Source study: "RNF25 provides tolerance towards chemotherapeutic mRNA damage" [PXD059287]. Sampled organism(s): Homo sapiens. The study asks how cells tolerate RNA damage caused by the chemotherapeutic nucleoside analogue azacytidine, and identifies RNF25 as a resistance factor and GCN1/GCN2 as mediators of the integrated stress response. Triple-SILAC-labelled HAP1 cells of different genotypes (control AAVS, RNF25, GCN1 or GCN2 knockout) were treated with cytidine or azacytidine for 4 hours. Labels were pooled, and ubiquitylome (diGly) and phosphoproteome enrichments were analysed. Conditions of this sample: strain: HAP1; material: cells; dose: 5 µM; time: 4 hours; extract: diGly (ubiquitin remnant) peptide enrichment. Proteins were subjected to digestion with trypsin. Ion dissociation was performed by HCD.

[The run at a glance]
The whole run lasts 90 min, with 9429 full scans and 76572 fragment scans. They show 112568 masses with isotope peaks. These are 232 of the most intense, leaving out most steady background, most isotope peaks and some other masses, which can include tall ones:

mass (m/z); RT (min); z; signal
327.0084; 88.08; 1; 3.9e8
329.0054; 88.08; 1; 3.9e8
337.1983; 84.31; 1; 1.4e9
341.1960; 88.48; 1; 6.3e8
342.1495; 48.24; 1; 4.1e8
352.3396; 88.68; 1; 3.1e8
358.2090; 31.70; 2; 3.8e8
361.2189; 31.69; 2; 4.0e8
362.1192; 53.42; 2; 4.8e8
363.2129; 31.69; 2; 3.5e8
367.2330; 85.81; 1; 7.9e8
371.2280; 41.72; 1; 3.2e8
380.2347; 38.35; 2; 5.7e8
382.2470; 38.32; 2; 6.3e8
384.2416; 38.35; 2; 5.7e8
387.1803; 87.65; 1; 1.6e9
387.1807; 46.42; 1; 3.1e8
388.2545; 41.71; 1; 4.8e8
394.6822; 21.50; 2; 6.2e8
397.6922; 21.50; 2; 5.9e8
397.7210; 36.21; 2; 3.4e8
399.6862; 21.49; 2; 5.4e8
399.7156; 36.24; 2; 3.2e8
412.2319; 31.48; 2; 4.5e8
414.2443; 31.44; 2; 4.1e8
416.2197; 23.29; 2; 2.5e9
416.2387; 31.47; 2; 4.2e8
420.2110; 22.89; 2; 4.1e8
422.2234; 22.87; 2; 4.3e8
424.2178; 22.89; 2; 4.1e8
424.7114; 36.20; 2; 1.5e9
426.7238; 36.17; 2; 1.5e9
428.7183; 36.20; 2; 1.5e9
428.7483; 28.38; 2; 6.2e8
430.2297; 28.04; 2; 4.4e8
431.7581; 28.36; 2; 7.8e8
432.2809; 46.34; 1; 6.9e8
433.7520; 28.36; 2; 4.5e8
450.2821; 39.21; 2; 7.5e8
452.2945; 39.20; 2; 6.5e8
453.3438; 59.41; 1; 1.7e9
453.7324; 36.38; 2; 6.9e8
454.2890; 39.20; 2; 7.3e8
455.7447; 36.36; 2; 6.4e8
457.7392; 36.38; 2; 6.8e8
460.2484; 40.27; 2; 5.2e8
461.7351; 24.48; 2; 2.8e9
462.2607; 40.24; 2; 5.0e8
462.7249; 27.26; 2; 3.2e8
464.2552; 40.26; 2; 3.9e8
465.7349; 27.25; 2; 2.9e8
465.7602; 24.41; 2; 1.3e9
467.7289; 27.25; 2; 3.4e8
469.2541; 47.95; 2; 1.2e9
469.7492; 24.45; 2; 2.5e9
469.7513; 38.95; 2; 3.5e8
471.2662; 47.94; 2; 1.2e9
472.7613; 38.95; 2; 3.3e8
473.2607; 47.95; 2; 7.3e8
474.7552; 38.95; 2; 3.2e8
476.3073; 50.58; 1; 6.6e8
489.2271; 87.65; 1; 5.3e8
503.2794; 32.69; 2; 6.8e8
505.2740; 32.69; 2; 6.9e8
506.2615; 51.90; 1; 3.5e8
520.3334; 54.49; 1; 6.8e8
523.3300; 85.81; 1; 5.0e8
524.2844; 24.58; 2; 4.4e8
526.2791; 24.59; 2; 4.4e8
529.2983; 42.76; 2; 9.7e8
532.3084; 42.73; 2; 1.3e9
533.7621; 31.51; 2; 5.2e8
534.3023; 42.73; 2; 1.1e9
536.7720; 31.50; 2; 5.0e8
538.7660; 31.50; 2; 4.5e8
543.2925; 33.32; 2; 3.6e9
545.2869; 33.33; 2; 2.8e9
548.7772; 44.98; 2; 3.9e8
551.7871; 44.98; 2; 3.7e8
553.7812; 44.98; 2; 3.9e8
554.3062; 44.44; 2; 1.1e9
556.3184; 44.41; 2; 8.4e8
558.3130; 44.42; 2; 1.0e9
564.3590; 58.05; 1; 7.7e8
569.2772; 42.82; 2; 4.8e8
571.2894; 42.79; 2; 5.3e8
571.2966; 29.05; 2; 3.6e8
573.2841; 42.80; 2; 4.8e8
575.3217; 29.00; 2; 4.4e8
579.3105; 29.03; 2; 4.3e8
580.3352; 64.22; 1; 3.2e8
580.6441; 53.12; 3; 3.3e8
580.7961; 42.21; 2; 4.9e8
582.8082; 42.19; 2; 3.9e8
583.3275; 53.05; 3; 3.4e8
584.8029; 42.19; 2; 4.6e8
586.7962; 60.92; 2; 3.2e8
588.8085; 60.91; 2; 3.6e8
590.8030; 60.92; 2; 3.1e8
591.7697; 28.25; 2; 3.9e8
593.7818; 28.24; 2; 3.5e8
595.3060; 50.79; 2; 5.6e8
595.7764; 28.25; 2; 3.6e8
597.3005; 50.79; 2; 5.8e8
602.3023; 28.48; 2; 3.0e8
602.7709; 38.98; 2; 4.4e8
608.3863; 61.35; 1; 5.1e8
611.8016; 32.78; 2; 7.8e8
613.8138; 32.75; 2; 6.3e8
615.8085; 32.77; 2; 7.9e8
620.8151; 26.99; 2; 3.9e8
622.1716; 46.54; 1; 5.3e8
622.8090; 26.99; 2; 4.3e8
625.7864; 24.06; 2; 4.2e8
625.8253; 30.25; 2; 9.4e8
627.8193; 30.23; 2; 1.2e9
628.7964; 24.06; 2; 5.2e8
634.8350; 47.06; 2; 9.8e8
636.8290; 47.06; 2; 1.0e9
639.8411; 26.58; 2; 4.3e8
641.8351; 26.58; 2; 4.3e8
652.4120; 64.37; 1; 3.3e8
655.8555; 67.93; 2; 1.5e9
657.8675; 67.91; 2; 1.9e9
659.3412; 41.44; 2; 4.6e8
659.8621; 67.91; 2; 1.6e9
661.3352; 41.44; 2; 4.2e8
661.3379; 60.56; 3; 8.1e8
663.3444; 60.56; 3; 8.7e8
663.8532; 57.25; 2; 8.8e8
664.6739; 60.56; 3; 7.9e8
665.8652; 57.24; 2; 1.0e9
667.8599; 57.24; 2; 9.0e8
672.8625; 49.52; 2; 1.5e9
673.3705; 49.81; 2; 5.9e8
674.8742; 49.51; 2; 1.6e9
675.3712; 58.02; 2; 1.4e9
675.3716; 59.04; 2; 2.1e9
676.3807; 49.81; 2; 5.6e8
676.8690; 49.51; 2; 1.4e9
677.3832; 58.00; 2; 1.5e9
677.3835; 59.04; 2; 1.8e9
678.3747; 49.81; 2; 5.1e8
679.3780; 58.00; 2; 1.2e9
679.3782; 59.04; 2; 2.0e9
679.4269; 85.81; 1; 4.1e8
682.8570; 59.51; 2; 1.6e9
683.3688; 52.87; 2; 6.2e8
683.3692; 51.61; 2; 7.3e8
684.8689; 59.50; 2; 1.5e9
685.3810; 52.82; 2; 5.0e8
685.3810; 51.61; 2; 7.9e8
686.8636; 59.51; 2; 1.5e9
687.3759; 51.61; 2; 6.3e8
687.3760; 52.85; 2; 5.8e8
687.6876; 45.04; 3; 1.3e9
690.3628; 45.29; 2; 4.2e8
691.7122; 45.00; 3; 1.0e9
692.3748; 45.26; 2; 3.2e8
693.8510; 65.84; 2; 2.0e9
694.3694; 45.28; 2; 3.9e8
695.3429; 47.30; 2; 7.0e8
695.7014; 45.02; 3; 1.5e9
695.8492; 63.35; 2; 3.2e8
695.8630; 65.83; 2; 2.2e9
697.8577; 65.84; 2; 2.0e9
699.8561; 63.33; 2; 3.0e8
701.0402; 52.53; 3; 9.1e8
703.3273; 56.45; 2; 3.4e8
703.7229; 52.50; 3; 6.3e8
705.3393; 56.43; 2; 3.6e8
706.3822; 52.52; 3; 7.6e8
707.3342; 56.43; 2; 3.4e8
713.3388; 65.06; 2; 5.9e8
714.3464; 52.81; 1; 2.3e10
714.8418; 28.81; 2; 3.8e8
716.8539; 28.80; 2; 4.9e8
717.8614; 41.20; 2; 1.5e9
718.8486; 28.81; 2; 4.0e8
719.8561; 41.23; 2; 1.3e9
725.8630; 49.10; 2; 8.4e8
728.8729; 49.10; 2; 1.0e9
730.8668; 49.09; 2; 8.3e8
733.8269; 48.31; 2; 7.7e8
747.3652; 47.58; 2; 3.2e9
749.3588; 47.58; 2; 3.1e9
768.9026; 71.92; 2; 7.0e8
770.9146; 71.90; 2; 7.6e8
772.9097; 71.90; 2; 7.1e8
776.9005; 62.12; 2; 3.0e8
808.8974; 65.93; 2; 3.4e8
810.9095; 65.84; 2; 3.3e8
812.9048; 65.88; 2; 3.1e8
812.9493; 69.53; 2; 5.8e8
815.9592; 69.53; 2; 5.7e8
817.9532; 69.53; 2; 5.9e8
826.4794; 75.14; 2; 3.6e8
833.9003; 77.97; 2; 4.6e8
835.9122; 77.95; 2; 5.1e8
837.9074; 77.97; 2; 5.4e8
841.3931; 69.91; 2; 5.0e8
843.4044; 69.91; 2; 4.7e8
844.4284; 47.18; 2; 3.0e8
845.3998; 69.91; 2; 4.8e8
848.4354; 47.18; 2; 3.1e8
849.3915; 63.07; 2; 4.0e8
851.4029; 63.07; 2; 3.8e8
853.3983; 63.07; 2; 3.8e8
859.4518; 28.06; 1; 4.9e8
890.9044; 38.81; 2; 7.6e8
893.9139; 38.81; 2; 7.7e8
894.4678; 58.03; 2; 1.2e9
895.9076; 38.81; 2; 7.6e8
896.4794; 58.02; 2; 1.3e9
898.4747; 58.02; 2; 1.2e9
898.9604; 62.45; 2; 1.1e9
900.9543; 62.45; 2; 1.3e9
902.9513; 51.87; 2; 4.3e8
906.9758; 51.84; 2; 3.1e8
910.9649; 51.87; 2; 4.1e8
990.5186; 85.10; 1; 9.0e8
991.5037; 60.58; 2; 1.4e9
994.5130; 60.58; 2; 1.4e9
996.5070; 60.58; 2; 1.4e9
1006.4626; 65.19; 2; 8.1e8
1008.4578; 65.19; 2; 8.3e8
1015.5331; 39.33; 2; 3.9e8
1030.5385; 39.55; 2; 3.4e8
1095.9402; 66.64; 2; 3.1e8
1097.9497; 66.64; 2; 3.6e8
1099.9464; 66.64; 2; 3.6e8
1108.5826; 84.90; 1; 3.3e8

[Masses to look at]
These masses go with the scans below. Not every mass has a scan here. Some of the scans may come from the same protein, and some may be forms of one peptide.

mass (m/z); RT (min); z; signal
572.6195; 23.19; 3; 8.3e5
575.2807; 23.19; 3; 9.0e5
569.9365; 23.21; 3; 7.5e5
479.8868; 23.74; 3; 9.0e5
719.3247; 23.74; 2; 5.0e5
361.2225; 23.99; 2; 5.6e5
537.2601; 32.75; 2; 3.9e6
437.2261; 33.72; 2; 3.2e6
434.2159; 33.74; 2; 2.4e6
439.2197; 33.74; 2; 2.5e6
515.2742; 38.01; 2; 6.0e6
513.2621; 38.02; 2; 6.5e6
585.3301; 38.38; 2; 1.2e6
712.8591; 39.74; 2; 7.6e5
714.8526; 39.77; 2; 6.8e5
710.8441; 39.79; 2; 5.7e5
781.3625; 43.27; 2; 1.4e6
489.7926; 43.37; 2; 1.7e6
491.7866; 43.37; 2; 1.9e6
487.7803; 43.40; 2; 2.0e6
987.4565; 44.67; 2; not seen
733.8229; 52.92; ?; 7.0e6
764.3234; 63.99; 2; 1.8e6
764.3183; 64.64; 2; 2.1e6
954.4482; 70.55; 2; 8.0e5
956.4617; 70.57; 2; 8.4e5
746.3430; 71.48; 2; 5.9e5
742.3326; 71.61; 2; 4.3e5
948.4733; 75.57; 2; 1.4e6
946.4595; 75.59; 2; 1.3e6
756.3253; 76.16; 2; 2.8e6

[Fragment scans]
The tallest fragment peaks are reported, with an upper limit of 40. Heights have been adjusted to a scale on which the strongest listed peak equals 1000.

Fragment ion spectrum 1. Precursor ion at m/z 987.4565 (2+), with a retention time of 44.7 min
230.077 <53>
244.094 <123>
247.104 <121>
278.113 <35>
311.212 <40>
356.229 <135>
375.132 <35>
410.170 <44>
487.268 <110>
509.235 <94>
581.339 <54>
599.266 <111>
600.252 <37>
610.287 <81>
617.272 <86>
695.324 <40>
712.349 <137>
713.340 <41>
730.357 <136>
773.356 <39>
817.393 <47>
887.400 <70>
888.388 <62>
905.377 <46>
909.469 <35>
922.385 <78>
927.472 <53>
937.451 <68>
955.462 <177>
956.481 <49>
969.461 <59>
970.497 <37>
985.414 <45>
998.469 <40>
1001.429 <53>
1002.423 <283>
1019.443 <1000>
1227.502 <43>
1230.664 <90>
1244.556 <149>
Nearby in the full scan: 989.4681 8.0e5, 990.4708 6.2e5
Possible sequences:
1. ENMK(gg)LPQPPEGQTYNN, 99%
Labelled peaks:
247.104 y2
410.170 y3
922.385 y8
1019.443 y9
1244.556 y11
244.094 b2
375.132 b3
617.272 b4
730.357 b5
955.462 b7
230.077 y2-NH3
905.377 y8-NH3
1001.429 y9-H2O
1002.423 y9-NH3
599.266 b4-H2O
600.252 b4-NH3
712.349 b5-H2O
713.340 b5-NH3
937.451 b7-H2O
927.472 a7
278.113 YN internal
356.229 K(gg)L internal
487.268 MK(gg)L internal
509.235 PPEGQ internal
581.339 K(gg)LPQ internal
610.287 PPEGQT internal

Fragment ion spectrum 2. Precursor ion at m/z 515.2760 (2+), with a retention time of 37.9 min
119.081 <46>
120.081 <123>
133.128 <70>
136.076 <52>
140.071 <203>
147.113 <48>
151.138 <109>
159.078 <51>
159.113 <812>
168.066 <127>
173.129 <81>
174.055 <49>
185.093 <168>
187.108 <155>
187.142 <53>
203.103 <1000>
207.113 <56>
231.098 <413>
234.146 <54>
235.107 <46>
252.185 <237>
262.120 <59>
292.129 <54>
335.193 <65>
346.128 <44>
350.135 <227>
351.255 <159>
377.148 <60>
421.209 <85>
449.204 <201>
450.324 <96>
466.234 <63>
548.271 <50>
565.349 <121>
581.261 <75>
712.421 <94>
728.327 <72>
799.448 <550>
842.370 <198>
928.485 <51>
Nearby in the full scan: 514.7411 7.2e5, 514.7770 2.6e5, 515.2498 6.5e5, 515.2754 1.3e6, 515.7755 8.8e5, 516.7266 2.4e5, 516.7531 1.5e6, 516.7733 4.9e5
Possible sequences:
1. TESFDVVTK(+4), 99%
Labelled peaks:
151.138 y1
252.185 y2
351.255 y3
450.324 y4
565.349 y5
712.421 y6
799.448 y7
928.485 y8
231.098 b2
133.128 y1-H2O
203.103 a2
207.113 SF-CO internal
235.107 SF internal
350.135 SFD internal
449.204 SFDV internal
120.081 imm. F

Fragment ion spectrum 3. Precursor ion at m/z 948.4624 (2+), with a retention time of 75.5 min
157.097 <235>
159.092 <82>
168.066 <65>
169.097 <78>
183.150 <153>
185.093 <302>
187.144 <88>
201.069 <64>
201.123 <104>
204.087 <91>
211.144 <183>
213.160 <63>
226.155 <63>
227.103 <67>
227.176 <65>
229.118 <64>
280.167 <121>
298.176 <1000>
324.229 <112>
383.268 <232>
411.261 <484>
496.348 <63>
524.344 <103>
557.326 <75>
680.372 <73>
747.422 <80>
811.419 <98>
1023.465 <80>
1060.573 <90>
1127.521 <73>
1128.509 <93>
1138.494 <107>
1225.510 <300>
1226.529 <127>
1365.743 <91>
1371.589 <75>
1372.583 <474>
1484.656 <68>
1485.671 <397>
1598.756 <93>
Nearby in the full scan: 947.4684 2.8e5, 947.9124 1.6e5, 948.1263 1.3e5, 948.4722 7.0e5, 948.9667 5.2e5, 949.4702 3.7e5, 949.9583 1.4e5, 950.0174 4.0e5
Possible sequences:
1. SPLIIFSDC[+125.0477]DMNNAVK[+4.0251], 90%
Labelled peaks:
680.372 y6
1023.465 y8
1138.494 y9
1225.510 y10
1372.583 y11
1485.671 y12
1598.756 y13
185.093 b2
298.176 b3
411.261 b4
524.344 b5
280.167 b3-H2O
157.097 a2
383.268 a4
496.348 a5
183.150 PL-CO internal
211.144 PL internal
227.176 LI internal
324.229 PLI internal

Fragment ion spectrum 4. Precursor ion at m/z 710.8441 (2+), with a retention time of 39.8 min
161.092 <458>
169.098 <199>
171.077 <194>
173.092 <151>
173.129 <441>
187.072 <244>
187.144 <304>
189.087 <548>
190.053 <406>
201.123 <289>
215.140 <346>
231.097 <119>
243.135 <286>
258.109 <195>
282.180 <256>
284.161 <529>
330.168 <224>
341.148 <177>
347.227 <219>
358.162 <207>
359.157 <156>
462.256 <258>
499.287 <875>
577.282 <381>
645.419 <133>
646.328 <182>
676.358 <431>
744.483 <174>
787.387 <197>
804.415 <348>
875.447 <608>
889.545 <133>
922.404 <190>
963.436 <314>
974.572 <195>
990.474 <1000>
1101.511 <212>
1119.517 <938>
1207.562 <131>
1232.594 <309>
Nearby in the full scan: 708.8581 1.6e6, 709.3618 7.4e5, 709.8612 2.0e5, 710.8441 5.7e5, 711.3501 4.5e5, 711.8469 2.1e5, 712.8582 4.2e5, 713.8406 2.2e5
Possible sequences:
1. TSLEDAQVDDSIK, 99%
Labelled peaks:
347.227 y3
462.256 y4
577.282 y5
676.358 y6
804.415 y7
875.447 y8
990.474 y9
1119.517 y10
1232.594 y11
189.087 b2
330.168 y6-NH3²⁺
787.387 y7-NH3
1101.511 y10-H2O
171.077 b2-H2O
284.161 b3-H2O
161.092 a2
173.129 SL-CO internal
201.123 SL internal
215.140 LE-CO internal
243.135 LE internal
358.162 LED internal
Probably co-isolated: GEATVSFDDPPSAK, charge 2, m/z 710.83; its peaks: b2 187.072, b3 258.109, b4 359.157, y5 499.287, y9 963.436

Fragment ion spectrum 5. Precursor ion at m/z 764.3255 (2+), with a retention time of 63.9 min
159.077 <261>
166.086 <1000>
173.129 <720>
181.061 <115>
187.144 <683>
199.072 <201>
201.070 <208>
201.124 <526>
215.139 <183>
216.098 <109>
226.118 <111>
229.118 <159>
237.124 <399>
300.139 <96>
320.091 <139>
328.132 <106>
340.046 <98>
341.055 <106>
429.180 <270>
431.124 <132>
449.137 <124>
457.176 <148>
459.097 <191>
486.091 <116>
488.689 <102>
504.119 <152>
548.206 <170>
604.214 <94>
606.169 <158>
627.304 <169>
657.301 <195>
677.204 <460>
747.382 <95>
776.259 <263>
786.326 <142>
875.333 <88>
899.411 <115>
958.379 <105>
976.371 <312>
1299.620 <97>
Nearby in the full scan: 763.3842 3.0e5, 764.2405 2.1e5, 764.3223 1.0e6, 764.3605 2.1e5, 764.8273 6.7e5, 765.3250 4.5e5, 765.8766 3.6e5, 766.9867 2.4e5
Possible sequences:
1. TVC[+125.0477]VEM[+15.9949]GDVESAF, 90%
Labelled peaks:
166.086 y1
237.124 y2
201.124 b2
429.180 b3
976.371 b8
173.129 a2
159.077 SA internal
229.118 VE internal
300.139 VC[+125.0477]-CO internal
320.091 M[+15.9949]GD internal
328.132 VC[+125.0477] internal
449.137 EM[+15.9949]GD internal
457.176 C[+125.0477]VE internal
604.214 C[+125.0477]VEM[+15.9949] internal

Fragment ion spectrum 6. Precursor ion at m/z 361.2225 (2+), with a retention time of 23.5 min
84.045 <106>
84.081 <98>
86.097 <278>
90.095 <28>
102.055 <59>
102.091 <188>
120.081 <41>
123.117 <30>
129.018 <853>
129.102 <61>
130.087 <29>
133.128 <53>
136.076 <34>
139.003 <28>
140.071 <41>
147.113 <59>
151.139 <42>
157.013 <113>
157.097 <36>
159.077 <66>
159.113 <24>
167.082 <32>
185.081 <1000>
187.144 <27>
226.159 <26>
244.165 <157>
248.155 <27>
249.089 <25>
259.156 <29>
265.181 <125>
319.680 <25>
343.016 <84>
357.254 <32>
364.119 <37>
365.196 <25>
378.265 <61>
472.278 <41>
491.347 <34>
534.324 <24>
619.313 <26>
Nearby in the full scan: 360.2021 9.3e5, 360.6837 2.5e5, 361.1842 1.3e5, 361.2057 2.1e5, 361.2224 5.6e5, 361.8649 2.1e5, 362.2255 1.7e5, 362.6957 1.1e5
Possible sequences:
1. TLELGGK(+4), 45%
2. TIELGGK(+4), 10%
3. another sequence or form, 45%
Labelled peaks under the best match:
151.139 y1
265.181 y3
378.265 y4
133.128 y1-H2O
248.155 y3-NH3
187.144 a2
84.045 imm. E-H2O
86.097 imm. L/I
102.055 imm. E

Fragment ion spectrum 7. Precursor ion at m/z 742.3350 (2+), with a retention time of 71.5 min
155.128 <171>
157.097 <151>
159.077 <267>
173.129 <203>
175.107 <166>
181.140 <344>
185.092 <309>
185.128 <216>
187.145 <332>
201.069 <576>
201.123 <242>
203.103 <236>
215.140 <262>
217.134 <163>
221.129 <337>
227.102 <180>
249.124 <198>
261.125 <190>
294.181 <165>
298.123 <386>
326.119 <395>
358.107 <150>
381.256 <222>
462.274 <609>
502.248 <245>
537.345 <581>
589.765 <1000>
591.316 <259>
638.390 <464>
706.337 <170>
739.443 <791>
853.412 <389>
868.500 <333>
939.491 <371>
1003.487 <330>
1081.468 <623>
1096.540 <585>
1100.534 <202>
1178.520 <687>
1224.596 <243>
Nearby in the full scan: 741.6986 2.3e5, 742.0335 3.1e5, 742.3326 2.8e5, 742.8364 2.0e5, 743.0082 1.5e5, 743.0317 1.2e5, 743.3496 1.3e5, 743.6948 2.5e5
Possible sequences:
1. SAFPC[+125.0477]FDEPAFK, 90%
Labelled peaks:
294.181 y2
462.274 y4
591.316 y5
706.337 y6
853.412 y7
1081.468 y8
1178.520 y9
589.765 y9²⁺
159.077 b2

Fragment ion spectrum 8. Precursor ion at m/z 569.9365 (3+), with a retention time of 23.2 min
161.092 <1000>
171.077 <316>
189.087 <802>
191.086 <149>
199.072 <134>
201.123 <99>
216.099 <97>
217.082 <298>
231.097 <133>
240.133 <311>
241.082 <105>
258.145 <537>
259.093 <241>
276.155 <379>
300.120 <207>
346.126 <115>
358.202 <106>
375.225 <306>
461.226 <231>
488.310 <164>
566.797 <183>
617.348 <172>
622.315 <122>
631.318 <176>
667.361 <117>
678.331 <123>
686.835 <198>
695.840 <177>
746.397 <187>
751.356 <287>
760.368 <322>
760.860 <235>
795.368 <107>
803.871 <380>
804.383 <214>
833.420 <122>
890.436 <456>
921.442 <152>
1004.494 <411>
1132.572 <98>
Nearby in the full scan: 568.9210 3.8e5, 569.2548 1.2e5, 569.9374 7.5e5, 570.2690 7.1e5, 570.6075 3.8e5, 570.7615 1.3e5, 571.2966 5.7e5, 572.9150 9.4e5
Possible sequences:
1. TSEEEKNGSEELVEK, 99%
Labelled peaks:
276.155 y2
375.225 y3
488.310 y4
617.348 y5
746.397 y6
833.420 y7
890.436 y8
1004.494 y9
1132.572 y10
566.797 y10²⁺
631.318 y11²⁺
695.840 y12²⁺
760.368 y13²⁺
803.871 y14²⁺
189.087 b2
258.145 y2-H2O
358.202 y3-NH3
622.315 y11-H2O²⁺
686.835 y12-H2O²⁺
751.356 y13-H2O²⁺
795.368 y14-NH3²⁺
171.077 b2-H2O
300.120 b3-H2O
161.092 a2
199.072 SE-H2O internal
217.082 SE internal
231.097 EE-CO internal
241.082 EE-H2O internal
259.093 EE internal
346.126 SEE internal

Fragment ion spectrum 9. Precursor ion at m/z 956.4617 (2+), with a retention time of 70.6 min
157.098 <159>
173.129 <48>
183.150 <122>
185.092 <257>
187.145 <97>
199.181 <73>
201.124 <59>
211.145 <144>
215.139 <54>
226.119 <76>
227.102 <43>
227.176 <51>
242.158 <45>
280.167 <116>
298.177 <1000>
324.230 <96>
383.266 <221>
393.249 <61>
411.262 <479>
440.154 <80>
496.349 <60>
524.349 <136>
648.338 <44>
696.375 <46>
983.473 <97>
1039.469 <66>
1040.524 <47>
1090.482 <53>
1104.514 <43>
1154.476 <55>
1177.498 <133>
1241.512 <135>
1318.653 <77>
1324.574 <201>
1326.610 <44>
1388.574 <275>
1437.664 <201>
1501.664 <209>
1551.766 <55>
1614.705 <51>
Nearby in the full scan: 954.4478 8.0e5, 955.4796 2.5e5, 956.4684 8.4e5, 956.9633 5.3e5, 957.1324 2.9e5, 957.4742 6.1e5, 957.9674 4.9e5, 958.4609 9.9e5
Compared with scan 3, this peptide measures about 16.00 Da heavier. Shared peaks include scan 3's b2, b3, b4 and b5. Moved by the same mass: that scan's y6 to 696.375, y9 to 1154.476, y10 to 1241.512, y11 to 1388.574, y12 to 1501.664.
Possible sequences:
1. SPLIIFSDC[+125.0477]DM[+15.9949]NNAVK[+4.0251], 90%
Labelled peaks:
696.375 y6
1154.476 y9
1241.512 y10
1388.574 y11
1501.664 y12
185.092 b2
298.177 b3
411.262 b4
524.349 b5
1090.482 y9-CH4SO
1324.574 y11-CH4SO
1437.664 y12-CH4SO
280.167 b3-H2O
393.249 b4-H2O
157.098 a2
383.266 a4
496.349 a5
183.150 PL-CO internal
199.181 LI-CO internal
211.145 PL internal
227.176 LI internal
324.230 PLI internal

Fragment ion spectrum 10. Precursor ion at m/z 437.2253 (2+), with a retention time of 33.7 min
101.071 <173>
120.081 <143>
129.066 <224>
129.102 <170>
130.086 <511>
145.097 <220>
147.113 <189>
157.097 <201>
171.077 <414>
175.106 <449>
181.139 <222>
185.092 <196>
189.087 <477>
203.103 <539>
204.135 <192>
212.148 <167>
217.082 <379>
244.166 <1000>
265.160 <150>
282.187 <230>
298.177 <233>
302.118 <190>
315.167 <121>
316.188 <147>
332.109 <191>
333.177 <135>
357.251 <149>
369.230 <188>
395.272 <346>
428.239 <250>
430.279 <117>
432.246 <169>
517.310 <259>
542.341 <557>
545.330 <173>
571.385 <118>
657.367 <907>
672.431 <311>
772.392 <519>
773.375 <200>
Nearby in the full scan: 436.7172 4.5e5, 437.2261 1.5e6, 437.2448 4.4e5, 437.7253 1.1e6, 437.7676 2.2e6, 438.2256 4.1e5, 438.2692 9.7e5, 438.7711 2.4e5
Possible sequences:
1. TDDFITR(+6), 99%
Labelled peaks:
181.139 y1
282.187 y2
395.272 y3
542.341 y4
657.367 y5
772.392 y6
217.082 b2
332.109 b3
265.160 y2-NH3
189.087 a2
120.081 imm. F

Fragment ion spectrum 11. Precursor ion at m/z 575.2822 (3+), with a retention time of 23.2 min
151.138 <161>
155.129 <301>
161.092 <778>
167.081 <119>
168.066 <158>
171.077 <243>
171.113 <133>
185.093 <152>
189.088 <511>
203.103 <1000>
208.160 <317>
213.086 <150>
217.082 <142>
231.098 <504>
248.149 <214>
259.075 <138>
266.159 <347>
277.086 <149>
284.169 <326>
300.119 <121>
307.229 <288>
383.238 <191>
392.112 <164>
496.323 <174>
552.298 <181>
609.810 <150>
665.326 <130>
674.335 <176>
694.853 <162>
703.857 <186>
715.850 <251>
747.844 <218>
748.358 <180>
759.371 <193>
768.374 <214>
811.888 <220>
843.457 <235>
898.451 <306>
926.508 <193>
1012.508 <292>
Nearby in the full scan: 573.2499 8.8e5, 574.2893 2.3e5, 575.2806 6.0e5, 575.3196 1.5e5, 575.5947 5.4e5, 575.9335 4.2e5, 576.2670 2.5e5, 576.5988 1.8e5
Relative to scan 8, the neutral mass is about 16.04 Da heavier. The peaks in common include scan 8's b2. Moved by the same mass, divided by the ion's charge: scan 8's y12²⁺ to 703.857, y13²⁺ to 768.374, y14²⁺ to 811.888.
Possible sequences:
1. TSEEEK(+8)NGSEELVEK(+8), 99%
Labelled peaks:
155.129 y1
284.169 y2
383.238 y3
496.323 y4
898.451 y8
1012.508 y9
703.857 y12²⁺
768.374 y13²⁺
811.888 y14²⁺
189.088 b2
266.159 y2-H2O
694.853 y12-H2O²⁺
759.371 y13-H2O²⁺
171.077 b2-H2O
300.119 b3-H2O
161.092 a2
217.082 SE internal

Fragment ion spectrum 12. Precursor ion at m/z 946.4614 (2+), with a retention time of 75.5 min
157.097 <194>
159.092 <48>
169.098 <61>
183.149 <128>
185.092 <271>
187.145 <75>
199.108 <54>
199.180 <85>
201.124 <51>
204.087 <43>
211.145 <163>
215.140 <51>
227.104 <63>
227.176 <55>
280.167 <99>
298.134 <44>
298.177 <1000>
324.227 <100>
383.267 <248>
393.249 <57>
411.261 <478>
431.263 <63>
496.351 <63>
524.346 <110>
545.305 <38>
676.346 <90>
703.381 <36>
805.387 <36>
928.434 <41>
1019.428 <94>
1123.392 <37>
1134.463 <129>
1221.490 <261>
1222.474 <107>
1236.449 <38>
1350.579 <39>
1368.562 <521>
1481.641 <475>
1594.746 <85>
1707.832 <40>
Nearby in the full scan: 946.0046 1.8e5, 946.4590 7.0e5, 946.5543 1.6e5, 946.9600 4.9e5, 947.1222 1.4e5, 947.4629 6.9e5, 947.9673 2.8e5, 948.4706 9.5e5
Against scan 3, this peptide measures about 4.00 Da lighter. Shared peaks include that scan's b2, b3, b4 and b5. Shifted by that mass: that scan's y10 to 1221.490, y11 to 1368.562, y12 to 1481.641.
Possible sequences:
1. SPLIIFSDC[+125.0477]DMNNAVK, 90%
Labelled peaks:
431.263 y4
545.305 y5
676.346 y6
1019.428 y8
1134.463 y9
1221.490 y10
1368.562 y11
1481.641 y12
185.092 b2
298.177 b3
411.261 b4
524.346 b5
280.167 b3-H2O
393.249 b4-H2O
157.097 a2
383.267 a4
496.351 a5
183.149 PL-CO internal
199.180 LI-CO internal
211.145 PL internal
227.176 LI internal
324.227 PLI internal

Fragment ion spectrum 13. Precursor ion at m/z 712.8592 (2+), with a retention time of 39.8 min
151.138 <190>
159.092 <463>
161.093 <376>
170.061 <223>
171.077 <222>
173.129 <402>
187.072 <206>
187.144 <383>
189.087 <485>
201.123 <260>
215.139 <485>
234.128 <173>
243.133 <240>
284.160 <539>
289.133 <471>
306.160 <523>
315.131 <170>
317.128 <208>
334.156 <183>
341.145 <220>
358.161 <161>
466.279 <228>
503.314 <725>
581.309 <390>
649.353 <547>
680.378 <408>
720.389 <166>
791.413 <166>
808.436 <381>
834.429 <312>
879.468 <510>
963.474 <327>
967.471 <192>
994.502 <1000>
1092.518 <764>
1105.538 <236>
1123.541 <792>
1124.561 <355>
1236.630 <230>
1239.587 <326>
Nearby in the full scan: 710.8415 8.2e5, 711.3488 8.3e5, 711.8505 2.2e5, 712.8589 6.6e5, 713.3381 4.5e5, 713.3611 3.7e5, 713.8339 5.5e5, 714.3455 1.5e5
Relative to scan 4, this peptide measures about 4.03 Da heavier. Recurring here: that scan's b2. Moved by the same mass: that scan's y4 to 466.279, y5 to 581.309, y6 to 680.378, y7 to 808.436, y8 to 879.468.
Possible sequences:
1. TSLEDAQVDDSIK(+4), 99%
Labelled peaks:
151.138 y1
466.279 y4
581.309 y5
680.378 y6
808.436 y7
879.468 y8
994.502 y9
1123.541 y10
1236.630 y11
189.087 b2
791.413 y7-NH3
1105.538 y10-H2O
171.077 b2-H2O
284.160 b3-H2O
161.093 a2
173.129 SL-CO internal
187.072 DA internal
201.123 SL internal
215.139 LE-CO internal
243.133 LE internal
315.131 DAQ internal
358.161 LED internal

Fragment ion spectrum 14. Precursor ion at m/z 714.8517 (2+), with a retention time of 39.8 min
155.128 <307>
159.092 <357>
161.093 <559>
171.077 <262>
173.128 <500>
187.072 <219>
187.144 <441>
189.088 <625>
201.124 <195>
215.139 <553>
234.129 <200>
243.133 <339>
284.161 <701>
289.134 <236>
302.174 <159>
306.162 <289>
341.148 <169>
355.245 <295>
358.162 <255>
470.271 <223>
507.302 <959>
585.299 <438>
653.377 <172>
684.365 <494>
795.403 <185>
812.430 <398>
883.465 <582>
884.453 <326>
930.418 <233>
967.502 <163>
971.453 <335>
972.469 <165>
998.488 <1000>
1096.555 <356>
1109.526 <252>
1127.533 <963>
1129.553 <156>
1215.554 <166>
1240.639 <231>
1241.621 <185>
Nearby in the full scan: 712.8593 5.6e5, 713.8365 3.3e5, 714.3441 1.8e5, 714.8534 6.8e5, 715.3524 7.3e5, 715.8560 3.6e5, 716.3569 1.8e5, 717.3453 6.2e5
Relative to scan 4, the neutral mass is about 8.02 Da heavier. Shared peaks include scan 4's b2. Moved by the same mass: scan 4's y3 to 355.245, y4 to 470.271, y5 to 585.299, y6 to 684.365, y7 to 812.430.
Possible sequences:
1. TSLEDAQVDDSIK(+8), 99%
Labelled peaks:
155.128 y1
355.245 y3
470.271 y4
585.299 y5
684.365 y6
812.430 y7
883.465 y8
998.488 y9
1127.533 y10
189.088 b2
302.174 b3
795.403 y7-NH3
1109.526 y10-H2O
171.077 b2-H2O
284.161 b3-H2O
161.093 a2
173.128 SL-CO internal
187.072 DA internal
201.124 SL internal
215.139 LE-CO internal
243.133 LE internal
358.162 LED internal

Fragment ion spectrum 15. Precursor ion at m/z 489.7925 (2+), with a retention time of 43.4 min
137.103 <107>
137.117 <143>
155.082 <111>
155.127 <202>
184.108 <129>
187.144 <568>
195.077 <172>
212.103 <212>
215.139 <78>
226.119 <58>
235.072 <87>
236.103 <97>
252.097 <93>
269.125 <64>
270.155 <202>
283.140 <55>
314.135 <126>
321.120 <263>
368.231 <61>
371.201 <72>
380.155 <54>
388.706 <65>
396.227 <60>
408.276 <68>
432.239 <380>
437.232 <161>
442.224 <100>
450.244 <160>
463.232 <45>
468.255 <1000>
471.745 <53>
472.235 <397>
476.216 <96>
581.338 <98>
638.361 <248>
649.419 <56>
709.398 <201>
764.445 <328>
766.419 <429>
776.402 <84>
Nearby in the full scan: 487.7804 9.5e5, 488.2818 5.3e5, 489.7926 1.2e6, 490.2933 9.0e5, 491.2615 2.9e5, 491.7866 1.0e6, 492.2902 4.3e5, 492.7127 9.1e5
Possible sequences:
1. TLDLQSGLK(+4), 50%
2. another sequence or form, 50%
Labelled peaks:
408.276 y4
649.419 y6
764.445 y7
215.139 b2
187.144 a2

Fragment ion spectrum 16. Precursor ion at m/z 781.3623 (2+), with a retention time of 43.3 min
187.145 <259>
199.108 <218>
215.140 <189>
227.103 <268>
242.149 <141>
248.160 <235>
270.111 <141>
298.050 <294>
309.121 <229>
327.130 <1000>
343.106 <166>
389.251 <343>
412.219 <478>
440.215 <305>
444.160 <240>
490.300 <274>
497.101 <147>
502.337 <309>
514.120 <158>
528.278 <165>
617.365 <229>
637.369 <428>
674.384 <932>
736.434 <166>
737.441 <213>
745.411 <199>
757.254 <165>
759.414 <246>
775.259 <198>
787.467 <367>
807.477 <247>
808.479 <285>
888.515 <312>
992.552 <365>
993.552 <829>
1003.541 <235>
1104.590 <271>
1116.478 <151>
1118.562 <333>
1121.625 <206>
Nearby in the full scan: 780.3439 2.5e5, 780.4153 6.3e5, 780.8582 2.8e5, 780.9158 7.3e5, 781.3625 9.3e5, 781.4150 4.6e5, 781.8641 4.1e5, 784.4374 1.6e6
Possible sequences:
1. C[+125.0477]NTDDTIGDLK[+114.0429]K, 60%
2. C[+125.0477]NTDDTIGDLKK[+114.0429], 30%
Labelled peaks under the best match:
389.251 y2
502.337 y3
617.365 y4
674.384 y5
787.467 y6
888.515 y7
1003.541 y8
1118.562 y9
343.106 b2
444.160 b3
775.259 b6
757.254 b6-H2O
528.278 GDLK[+114.0429] internal

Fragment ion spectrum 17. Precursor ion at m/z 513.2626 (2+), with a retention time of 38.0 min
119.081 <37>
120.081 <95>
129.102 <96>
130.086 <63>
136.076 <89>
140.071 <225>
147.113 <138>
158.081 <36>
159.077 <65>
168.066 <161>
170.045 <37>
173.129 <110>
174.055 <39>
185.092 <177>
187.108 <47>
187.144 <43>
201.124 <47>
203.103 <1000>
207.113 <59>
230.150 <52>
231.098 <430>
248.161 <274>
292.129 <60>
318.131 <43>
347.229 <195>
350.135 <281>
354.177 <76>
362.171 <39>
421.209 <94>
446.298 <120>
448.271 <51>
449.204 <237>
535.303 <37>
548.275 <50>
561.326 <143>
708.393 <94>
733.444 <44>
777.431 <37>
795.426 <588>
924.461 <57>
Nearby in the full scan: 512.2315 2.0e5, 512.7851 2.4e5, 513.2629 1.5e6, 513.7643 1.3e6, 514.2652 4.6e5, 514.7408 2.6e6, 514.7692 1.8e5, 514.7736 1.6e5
Relative to scan 2, the neutral mass is about 4.03 Da lighter. The peaks in common include that scan's b2. Shifted by that mass: that scan's y1 to 147.113, y2 to 248.161, y3 to 347.229, y4 to 446.298, y5 to 561.326.
Possible sequences:
1. TESFDVVTK, 99%
Labelled peaks:
147.113 y1
248.161 y2
347.229 y3
446.298 y4
561.326 y5
708.393 y6
795.426 y7
924.461 y8
231.098 b2
318.131 b3
129.102 y1-H2O
130.086 y1-NH3
230.150 y2-H2O
203.103 a2
173.129 VT-CO internal
201.124 VT internal
350.135 SFD internal
362.171 FDV internal
449.204 SFDV internal
120.081 imm. F

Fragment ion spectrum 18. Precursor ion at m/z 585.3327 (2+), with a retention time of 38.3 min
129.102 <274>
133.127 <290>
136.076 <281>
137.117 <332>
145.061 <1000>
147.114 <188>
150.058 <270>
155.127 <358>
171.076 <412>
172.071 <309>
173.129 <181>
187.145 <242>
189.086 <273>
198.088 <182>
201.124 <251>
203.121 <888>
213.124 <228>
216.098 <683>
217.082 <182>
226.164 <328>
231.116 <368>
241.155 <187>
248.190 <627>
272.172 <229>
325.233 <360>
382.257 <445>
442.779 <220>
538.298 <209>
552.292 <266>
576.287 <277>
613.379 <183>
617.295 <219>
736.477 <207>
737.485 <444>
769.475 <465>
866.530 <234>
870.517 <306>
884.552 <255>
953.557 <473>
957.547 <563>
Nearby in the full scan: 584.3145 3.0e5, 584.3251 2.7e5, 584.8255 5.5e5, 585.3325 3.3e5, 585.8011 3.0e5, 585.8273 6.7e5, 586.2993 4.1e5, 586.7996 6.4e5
Possible sequences:
1. (ac)-AVSTGVK(gg)VPR, 90%
Labelled peaks:
272.172 y2
613.379 y4
769.475 y6
870.517 y7
957.547 y8
213.124 b2

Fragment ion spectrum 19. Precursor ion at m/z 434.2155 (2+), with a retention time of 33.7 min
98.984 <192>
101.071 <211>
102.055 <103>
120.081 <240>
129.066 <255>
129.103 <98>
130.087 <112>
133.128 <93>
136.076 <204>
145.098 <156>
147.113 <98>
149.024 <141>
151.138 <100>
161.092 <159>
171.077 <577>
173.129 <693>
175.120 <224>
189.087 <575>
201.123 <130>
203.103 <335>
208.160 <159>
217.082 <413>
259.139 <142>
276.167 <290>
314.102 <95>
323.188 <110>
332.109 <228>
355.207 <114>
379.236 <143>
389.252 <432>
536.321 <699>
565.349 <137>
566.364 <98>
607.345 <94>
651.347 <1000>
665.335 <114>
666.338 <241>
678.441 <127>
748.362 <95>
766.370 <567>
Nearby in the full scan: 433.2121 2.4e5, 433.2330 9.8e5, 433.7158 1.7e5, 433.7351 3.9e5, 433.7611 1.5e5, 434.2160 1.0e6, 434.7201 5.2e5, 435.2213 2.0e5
Against scan 10, this peptide measures about 6.02 Da lighter. Shared peaks include scan 10's b2 and b3. Moved by the same mass: that scan's y1 to 175.120, y2 to 276.167, y3 to 389.252, y4 to 536.321, y5 to 651.347.
Possible sequences:
1. TDDFITR, 99%
Labelled peaks:
175.120 y1
276.167 y2
389.252 y3
536.321 y4
651.347 y5
766.370 y6
217.082 b2
332.109 b3
259.139 y2-NH3
748.362 y6-H2O
314.102 b3-H2O
189.087 a2
120.081 imm. F

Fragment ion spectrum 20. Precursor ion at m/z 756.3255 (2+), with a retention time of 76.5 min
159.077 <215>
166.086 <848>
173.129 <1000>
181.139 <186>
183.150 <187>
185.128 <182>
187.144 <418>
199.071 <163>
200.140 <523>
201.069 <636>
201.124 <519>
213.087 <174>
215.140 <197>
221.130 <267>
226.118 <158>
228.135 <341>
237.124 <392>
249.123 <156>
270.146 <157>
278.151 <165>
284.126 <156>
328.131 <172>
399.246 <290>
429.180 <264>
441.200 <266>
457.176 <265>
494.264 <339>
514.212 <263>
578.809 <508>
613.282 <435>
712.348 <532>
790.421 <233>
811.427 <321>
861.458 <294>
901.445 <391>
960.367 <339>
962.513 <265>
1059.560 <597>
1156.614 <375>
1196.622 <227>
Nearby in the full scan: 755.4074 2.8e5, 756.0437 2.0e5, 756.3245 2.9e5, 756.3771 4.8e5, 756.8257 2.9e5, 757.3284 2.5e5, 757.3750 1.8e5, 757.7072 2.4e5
Against scan 5, this peptide measures about 16.00 Da lighter. Shared peaks include scan 5's b2, b3, y1 and y2.
Possible sequences:
1. TVC[+125.0477]VEMGDVESAF, 90%
Labelled peaks:
166.086 y1
237.124 y2
201.124 b2
429.180 b3
173.129 a2
457.176 C[+125.0477]VE internal

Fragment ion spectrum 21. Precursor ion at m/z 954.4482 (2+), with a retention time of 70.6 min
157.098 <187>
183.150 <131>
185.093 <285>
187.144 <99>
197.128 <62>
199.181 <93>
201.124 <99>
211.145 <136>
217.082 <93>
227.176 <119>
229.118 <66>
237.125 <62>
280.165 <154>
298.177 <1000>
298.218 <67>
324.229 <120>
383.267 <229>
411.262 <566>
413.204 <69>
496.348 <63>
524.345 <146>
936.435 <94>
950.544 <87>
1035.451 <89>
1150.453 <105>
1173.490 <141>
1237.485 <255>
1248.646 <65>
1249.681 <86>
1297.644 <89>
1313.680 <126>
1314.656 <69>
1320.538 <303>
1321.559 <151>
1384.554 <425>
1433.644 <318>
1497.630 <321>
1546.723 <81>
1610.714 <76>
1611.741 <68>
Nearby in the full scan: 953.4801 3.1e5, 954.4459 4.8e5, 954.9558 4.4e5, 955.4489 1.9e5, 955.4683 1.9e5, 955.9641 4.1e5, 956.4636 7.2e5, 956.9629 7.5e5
Compared with scan 9, this peptide measures about 4.03 Da lighter. Recurring here: that scan's b2, b3, b4 and b5. Shifted by that mass: that scan's y9 to 1150.453, y10 to 1237.485, y11 to 1384.554, y12 to 1497.630.
Possible sequences:
1. SPLIIFSDC[+125.0477]DM[+15.9949]NNAVK, 90%
Labelled peaks:
1150.453 y9
1237.485 y10
1384.554 y11
1497.630 y12
1610.714 y13
185.093 b2
298.177 b3
411.262 b4
524.345 b5
1173.490 y10-CH4SO
1433.644 y12-CH4SO
1546.723 y13-CH4SO
280.165 b3-H2O
157.098 a2
383.267 a4
496.348 a5
183.150 PL-CO internal
199.181 LI-CO internal
211.145 PL internal
227.176 LI internal
324.229 PLI internal

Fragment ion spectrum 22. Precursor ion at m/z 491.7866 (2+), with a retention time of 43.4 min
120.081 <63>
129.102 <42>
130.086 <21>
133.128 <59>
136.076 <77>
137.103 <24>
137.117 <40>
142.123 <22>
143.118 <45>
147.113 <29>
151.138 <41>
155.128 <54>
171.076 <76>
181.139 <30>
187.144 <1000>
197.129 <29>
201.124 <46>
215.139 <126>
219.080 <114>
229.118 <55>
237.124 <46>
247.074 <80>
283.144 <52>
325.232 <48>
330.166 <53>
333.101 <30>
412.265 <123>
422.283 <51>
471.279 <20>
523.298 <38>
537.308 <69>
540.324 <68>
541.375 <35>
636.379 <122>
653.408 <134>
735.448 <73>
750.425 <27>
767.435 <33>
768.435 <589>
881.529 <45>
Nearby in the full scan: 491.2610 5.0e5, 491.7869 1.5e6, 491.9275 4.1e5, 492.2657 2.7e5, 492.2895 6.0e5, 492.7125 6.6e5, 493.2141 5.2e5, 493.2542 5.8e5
Possible sequences:
1. TLDLQSGLK(+8), 99%
Labelled peaks:
155.128 y1
325.232 y3
412.265 y4
540.324 y5
653.408 y6
768.435 y7
215.139 b2
330.166 b3
137.117 y1-H2O
523.298 y5-NH3
636.379 y6-NH3
750.425 y7-H2O
197.129 b2-H2O
187.144 a2
201.124 LD-CO internal
229.118 LD internal

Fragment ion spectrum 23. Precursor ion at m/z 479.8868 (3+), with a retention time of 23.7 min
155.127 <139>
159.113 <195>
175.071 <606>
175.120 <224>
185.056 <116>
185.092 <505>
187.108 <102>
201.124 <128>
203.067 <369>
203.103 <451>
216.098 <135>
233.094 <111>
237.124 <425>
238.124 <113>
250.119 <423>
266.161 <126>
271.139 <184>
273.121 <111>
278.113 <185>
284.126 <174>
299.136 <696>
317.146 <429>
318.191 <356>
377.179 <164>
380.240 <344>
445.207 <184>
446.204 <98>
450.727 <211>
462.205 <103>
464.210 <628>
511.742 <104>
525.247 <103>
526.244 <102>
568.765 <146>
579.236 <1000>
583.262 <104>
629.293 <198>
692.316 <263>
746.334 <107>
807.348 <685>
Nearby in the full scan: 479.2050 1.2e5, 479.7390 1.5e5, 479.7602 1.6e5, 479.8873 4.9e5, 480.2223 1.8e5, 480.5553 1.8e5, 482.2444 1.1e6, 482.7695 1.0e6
Possible sequences:
1. DSVSK(gg)DIDSSDR, 99%
Labelled peaks:
175.120 y1
377.179 y3
464.210 y4
579.236 y5
692.316 y6
807.348 y7
525.247 y8²⁺
568.765 y9²⁺
203.067 b2
746.334 b6
273.121 y2-NH3
446.204 y4-H2O
185.056 b2-H2O
284.126 b3-H2O
175.071 a2
159.113 SV-CO internal
187.108 SV internal
445.207 SK(gg)D internal

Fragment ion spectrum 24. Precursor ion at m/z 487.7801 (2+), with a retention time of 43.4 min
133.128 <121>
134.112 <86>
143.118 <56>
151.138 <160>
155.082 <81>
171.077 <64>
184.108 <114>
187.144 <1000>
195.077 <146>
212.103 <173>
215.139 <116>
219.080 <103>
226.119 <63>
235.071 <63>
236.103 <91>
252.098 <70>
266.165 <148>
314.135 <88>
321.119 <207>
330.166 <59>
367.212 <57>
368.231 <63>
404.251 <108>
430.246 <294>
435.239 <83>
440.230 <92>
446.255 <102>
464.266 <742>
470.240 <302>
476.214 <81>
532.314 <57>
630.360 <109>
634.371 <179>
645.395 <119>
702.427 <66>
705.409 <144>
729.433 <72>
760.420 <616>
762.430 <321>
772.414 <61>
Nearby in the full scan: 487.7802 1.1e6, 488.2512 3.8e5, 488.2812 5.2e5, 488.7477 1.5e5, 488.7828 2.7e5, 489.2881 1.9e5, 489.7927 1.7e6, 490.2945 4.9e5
Compared with scan 22, the neutral mass is about 8.01 Da lighter. Shared peaks include scan 22's b2 and b3. Shifted by that mass: scan 22's y4 to 404.251, y5 to 532.314, y6 to 645.395, y7 to 760.420.
Possible sequences:
1. TLDLQSGLK, 99%
Labelled peaks:
404.251 y4
532.314 y5
645.395 y6
760.420 y7
215.139 b2
330.166 b3
187.144 a2

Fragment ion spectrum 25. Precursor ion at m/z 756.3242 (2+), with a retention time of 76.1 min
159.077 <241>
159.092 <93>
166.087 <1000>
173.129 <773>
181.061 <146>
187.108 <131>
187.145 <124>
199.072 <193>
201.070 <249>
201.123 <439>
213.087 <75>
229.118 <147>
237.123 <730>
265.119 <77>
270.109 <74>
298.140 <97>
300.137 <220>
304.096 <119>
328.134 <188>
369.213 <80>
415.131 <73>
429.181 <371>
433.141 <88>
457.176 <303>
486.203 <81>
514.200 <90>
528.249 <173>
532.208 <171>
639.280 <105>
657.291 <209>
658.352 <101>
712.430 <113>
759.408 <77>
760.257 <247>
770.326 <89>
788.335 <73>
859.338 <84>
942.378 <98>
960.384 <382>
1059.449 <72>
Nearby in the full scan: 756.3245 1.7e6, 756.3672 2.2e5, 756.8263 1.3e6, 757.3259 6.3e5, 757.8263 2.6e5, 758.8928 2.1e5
The same precursor as scan 20 and at about the same time. The peaks in common include that scan's b2, b3, y1 and y2.
Possible sequences:
1. TVC[+125.0477]VEMGDVESAF, 90%
Labelled peaks:
166.087 y1
237.123 y2
201.123 b2
429.181 b3
528.249 b4
657.291 b5
788.335 b6
960.384 b8
1059.449 b9
639.280 b5-H2O
770.326 b6-H2O
942.378 b8-H2O
173.129 a2
159.077 SA internal
229.118 VE internal
300.137 VC[+125.0477]-CO internal
304.096 MGD internal
328.134 VC[+125.0477] internal
433.141 EMGD internal
457.176 C[+125.0477]VE internal

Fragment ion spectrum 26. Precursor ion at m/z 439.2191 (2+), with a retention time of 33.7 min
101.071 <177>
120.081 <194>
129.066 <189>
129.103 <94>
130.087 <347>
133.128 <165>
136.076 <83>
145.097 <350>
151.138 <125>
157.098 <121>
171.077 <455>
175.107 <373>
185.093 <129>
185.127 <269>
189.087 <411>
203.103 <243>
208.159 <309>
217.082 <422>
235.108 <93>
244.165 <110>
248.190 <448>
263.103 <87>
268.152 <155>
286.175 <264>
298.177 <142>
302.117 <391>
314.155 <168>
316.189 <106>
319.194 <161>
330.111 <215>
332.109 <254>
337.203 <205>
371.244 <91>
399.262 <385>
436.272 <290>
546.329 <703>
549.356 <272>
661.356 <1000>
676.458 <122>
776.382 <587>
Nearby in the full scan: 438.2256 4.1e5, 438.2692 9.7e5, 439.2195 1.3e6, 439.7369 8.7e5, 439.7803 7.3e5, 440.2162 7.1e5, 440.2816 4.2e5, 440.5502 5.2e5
Compared with scan 19, this peptide measures about 10.01 Da heavier. Shared peaks include scan 19's b2 and b3. Moved by the same mass: scan 19's y1 to 185.127, y2 to 286.175, y3 to 399.262, y4 to 546.329, y5 to 661.356.
Possible sequences:
1. TDDFITR(+10), 99%
Labelled peaks:
185.127 y1
286.175 y2
399.262 y3
546.329 y4
661.356 y5
776.382 y6
217.082 b2
332.109 b3
189.087 a2
235.108 DF-CO internal
263.103 DF internal
120.081 imm. F

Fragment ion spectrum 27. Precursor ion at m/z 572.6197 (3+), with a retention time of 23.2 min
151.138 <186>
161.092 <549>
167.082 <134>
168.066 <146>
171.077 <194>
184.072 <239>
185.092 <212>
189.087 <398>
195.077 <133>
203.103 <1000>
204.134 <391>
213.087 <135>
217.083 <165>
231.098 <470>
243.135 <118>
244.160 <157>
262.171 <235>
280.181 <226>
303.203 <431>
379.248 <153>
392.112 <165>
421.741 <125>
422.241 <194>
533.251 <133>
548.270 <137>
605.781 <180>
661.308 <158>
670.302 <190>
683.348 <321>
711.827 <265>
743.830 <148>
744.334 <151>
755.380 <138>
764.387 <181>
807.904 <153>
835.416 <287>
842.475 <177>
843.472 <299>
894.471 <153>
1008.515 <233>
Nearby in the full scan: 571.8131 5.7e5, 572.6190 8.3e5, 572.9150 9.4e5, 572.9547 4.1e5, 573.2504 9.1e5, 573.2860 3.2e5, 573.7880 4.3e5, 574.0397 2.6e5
Compared with scan 8, the neutral mass is about 8.05 Da heavier. Recurring here: that scan's b2. Shifted by that mass, divided by the ion's charge: that scan's y13²⁺ to 764.387, y14²⁺ to 807.904.
Possible sequences:
1. TSEEEK(+4)NGSEELVEK(+4), 99%
Labelled peaks:
151.138 y1
280.181 y2
379.248 y3
894.471 y8
1008.515 y9
764.387 y13²⁺
807.904 y14²⁺
189.087 b2
262.171 y2-H2O
755.380 y13-H2O²⁺
171.077 b2-H2O
161.092 a2

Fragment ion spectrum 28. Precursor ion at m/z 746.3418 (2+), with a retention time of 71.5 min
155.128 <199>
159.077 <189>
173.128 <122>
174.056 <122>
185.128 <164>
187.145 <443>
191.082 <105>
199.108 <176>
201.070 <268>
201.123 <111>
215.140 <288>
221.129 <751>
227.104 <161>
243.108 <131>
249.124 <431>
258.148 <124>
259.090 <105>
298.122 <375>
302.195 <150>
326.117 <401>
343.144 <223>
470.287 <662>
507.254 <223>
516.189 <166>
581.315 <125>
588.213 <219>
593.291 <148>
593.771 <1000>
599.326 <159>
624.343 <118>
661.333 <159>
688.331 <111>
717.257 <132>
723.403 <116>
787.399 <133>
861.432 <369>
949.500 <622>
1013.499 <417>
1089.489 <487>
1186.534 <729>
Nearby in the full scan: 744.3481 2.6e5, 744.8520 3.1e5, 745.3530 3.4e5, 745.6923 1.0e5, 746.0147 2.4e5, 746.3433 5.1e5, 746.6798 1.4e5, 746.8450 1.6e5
Compared with scan 7, this peptide measures about 8.01 Da heavier. Shared peaks include that scan's b2. Moved by the same mass: scan 7's y2 to 302.195, y4 to 470.287, y5 to 599.326, y7 to 861.432, y8 to 1089.489.
Possible sequences:
1. SAFPC[+125.0477]FDEPAFK[+8.0142], 90%
Labelled peaks:
155.128 y1
302.195 y2
470.287 y4
599.326 y5
861.432 y7
1089.489 y8
1186.534 y9
593.771 y9²⁺
159.077 b2
581.315 y5-H2O
588.213 PC[+125.0477]FD internal
717.257 PC[+125.0477]FDE internal

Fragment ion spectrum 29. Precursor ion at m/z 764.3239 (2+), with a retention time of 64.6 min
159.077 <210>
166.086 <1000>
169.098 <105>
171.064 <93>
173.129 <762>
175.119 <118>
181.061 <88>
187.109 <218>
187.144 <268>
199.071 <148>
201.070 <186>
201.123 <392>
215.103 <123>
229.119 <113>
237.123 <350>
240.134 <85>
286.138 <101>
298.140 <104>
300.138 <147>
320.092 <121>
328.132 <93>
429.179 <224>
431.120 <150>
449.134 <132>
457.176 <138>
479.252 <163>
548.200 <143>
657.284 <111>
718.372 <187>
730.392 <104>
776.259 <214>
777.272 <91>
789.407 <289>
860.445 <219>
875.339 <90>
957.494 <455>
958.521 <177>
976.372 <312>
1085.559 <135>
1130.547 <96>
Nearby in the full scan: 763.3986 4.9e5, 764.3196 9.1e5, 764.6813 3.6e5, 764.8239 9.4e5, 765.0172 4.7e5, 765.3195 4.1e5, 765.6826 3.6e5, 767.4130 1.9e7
The same precursor as scan 5. Recurring here: that scan's b2, b3, b8, y1 and y2.
Possible sequences:
1. TVC[+125.0477]VEM[+15.9949]GDVESAF, 90%
Labelled peaks:
166.086 y1
237.123 y2
201.123 b2
429.179 b3
657.284 b5
976.372 b8
173.129 a2
320.092 M[+15.9949]GD internal
449.134 EM[+15.9949]GD internal
457.176 C[+125.0477]VE internal

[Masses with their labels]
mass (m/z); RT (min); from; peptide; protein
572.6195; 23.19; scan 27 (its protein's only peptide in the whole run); TSEEEK(+4)NGSEELVEK(+4); ILKAP (rests on one peptide)
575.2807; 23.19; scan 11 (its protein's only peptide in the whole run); TSEEEK(+8)NGSEELVEK(+8); ILKAP (rests on one peptide)
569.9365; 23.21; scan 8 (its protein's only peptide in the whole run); TSEEEKNGSEELVEK; ILKAP (rests on one peptide)
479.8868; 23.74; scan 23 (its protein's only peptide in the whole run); DSVSK(gg)DIDSSDR; RNF168 (rests on one peptide)
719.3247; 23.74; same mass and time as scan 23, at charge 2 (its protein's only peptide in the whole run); DSVSK(gg)DIDSSDR; RNF168 (rests on one peptide)
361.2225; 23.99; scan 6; TLELGGK(+4) (only a guess); ALDH9A1 (or a close relative), if the peptide is right
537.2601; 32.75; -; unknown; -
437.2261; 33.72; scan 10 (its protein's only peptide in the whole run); TDDFITR(+6); ZFTRAF1 (rests on one peptide)
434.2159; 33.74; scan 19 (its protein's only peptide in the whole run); TDDFITR; ZFTRAF1 (rests on one peptide)
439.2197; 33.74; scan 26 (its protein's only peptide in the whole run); TDDFITR(+10); ZFTRAF1 (rests on one peptide)
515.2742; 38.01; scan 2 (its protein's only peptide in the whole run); TESFDVVTK(+4); CLDND1 (rests on one peptide)
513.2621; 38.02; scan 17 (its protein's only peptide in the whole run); TESFDVVTK; CLDND1 (rests on one peptide)
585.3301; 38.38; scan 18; (ac)-AVSTGVK(gg)VPR; UBE2V2
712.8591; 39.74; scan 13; TSLEDAQVDDSIK(+4); ZNF106
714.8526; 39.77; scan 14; TSLEDAQVDDSIK(+8); ZNF106
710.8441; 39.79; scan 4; TSLEDAQVDDSIK; ZNF106
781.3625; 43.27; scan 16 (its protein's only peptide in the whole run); C[+125.0477]NTDDTIGDLK[+114.0429]K (site uncertain); UBL5 (rests on one peptide)
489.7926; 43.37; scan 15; TLDLQSGLK(+4) (uncertain); ZNF106, if the peptide is right
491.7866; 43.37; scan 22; TLDLQSGLK(+8); ZNF106
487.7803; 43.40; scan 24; TLDLQSGLK; ZNF106
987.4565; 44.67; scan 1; ENMK(gg)LPQPPEGQTYNN; UBE2V2
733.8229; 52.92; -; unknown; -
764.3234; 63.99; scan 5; TVC[+125.0477]VEM[+15.9949]GDVESAF; ALDH9A1
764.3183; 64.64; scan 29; TVC[+125.0477]VEM[+15.9949]GDVESAF; ALDH9A1
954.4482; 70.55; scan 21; SPLIIFSDC[+125.0477]DM[+15.9949]NNAVK; ALDH9A1
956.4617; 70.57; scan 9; SPLIIFSDC[+125.0477]DM[+15.9949]NNAVK[+4.0251]; ALDH9A1
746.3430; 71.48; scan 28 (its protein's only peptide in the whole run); SAFPC[+125.0477]FDEPAFK[+8.0142]; LNPEP (rests on one peptide)
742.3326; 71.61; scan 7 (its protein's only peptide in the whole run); SAFPC[+125.0477]FDEPAFK; LNPEP (rests on one peptide)
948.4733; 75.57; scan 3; SPLIIFSDC[+125.0477]DMNNAVK[+4.0251]; ALDH9A1
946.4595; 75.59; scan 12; SPLIIFSDC[+125.0477]DMNNAVK; ALDH9A1
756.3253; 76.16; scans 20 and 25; TVC[+125.0477]VEMGDVESAF; ALDH9A1

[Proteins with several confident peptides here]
- Scans 1 and 18: 2 peptides of Ubiquitin-conjugating enzyme E2 variant 2 (UBE2V2, Q15819). These scans cover residues 2-11 and 130-145 of its 145 residues.
- Scans 3, 5, 9, 12, 20, 21, 25 and 29: 2 peptides of 4-trimethylaminobutyraldehyde dehydrogenase (ALDH9A1, P49189). These scans cover residues 259-274 and 482-494 of its 494 residues. Scan 6 may belong here too.
- Scans 4, 13, 14, 22 and 24: 2 peptides of Zinc finger protein 106 (ZNF106, Q9H2Y7). These scans cover residues 357-365 and 672-684 of its 1883 residues. Scan 15 may belong here too.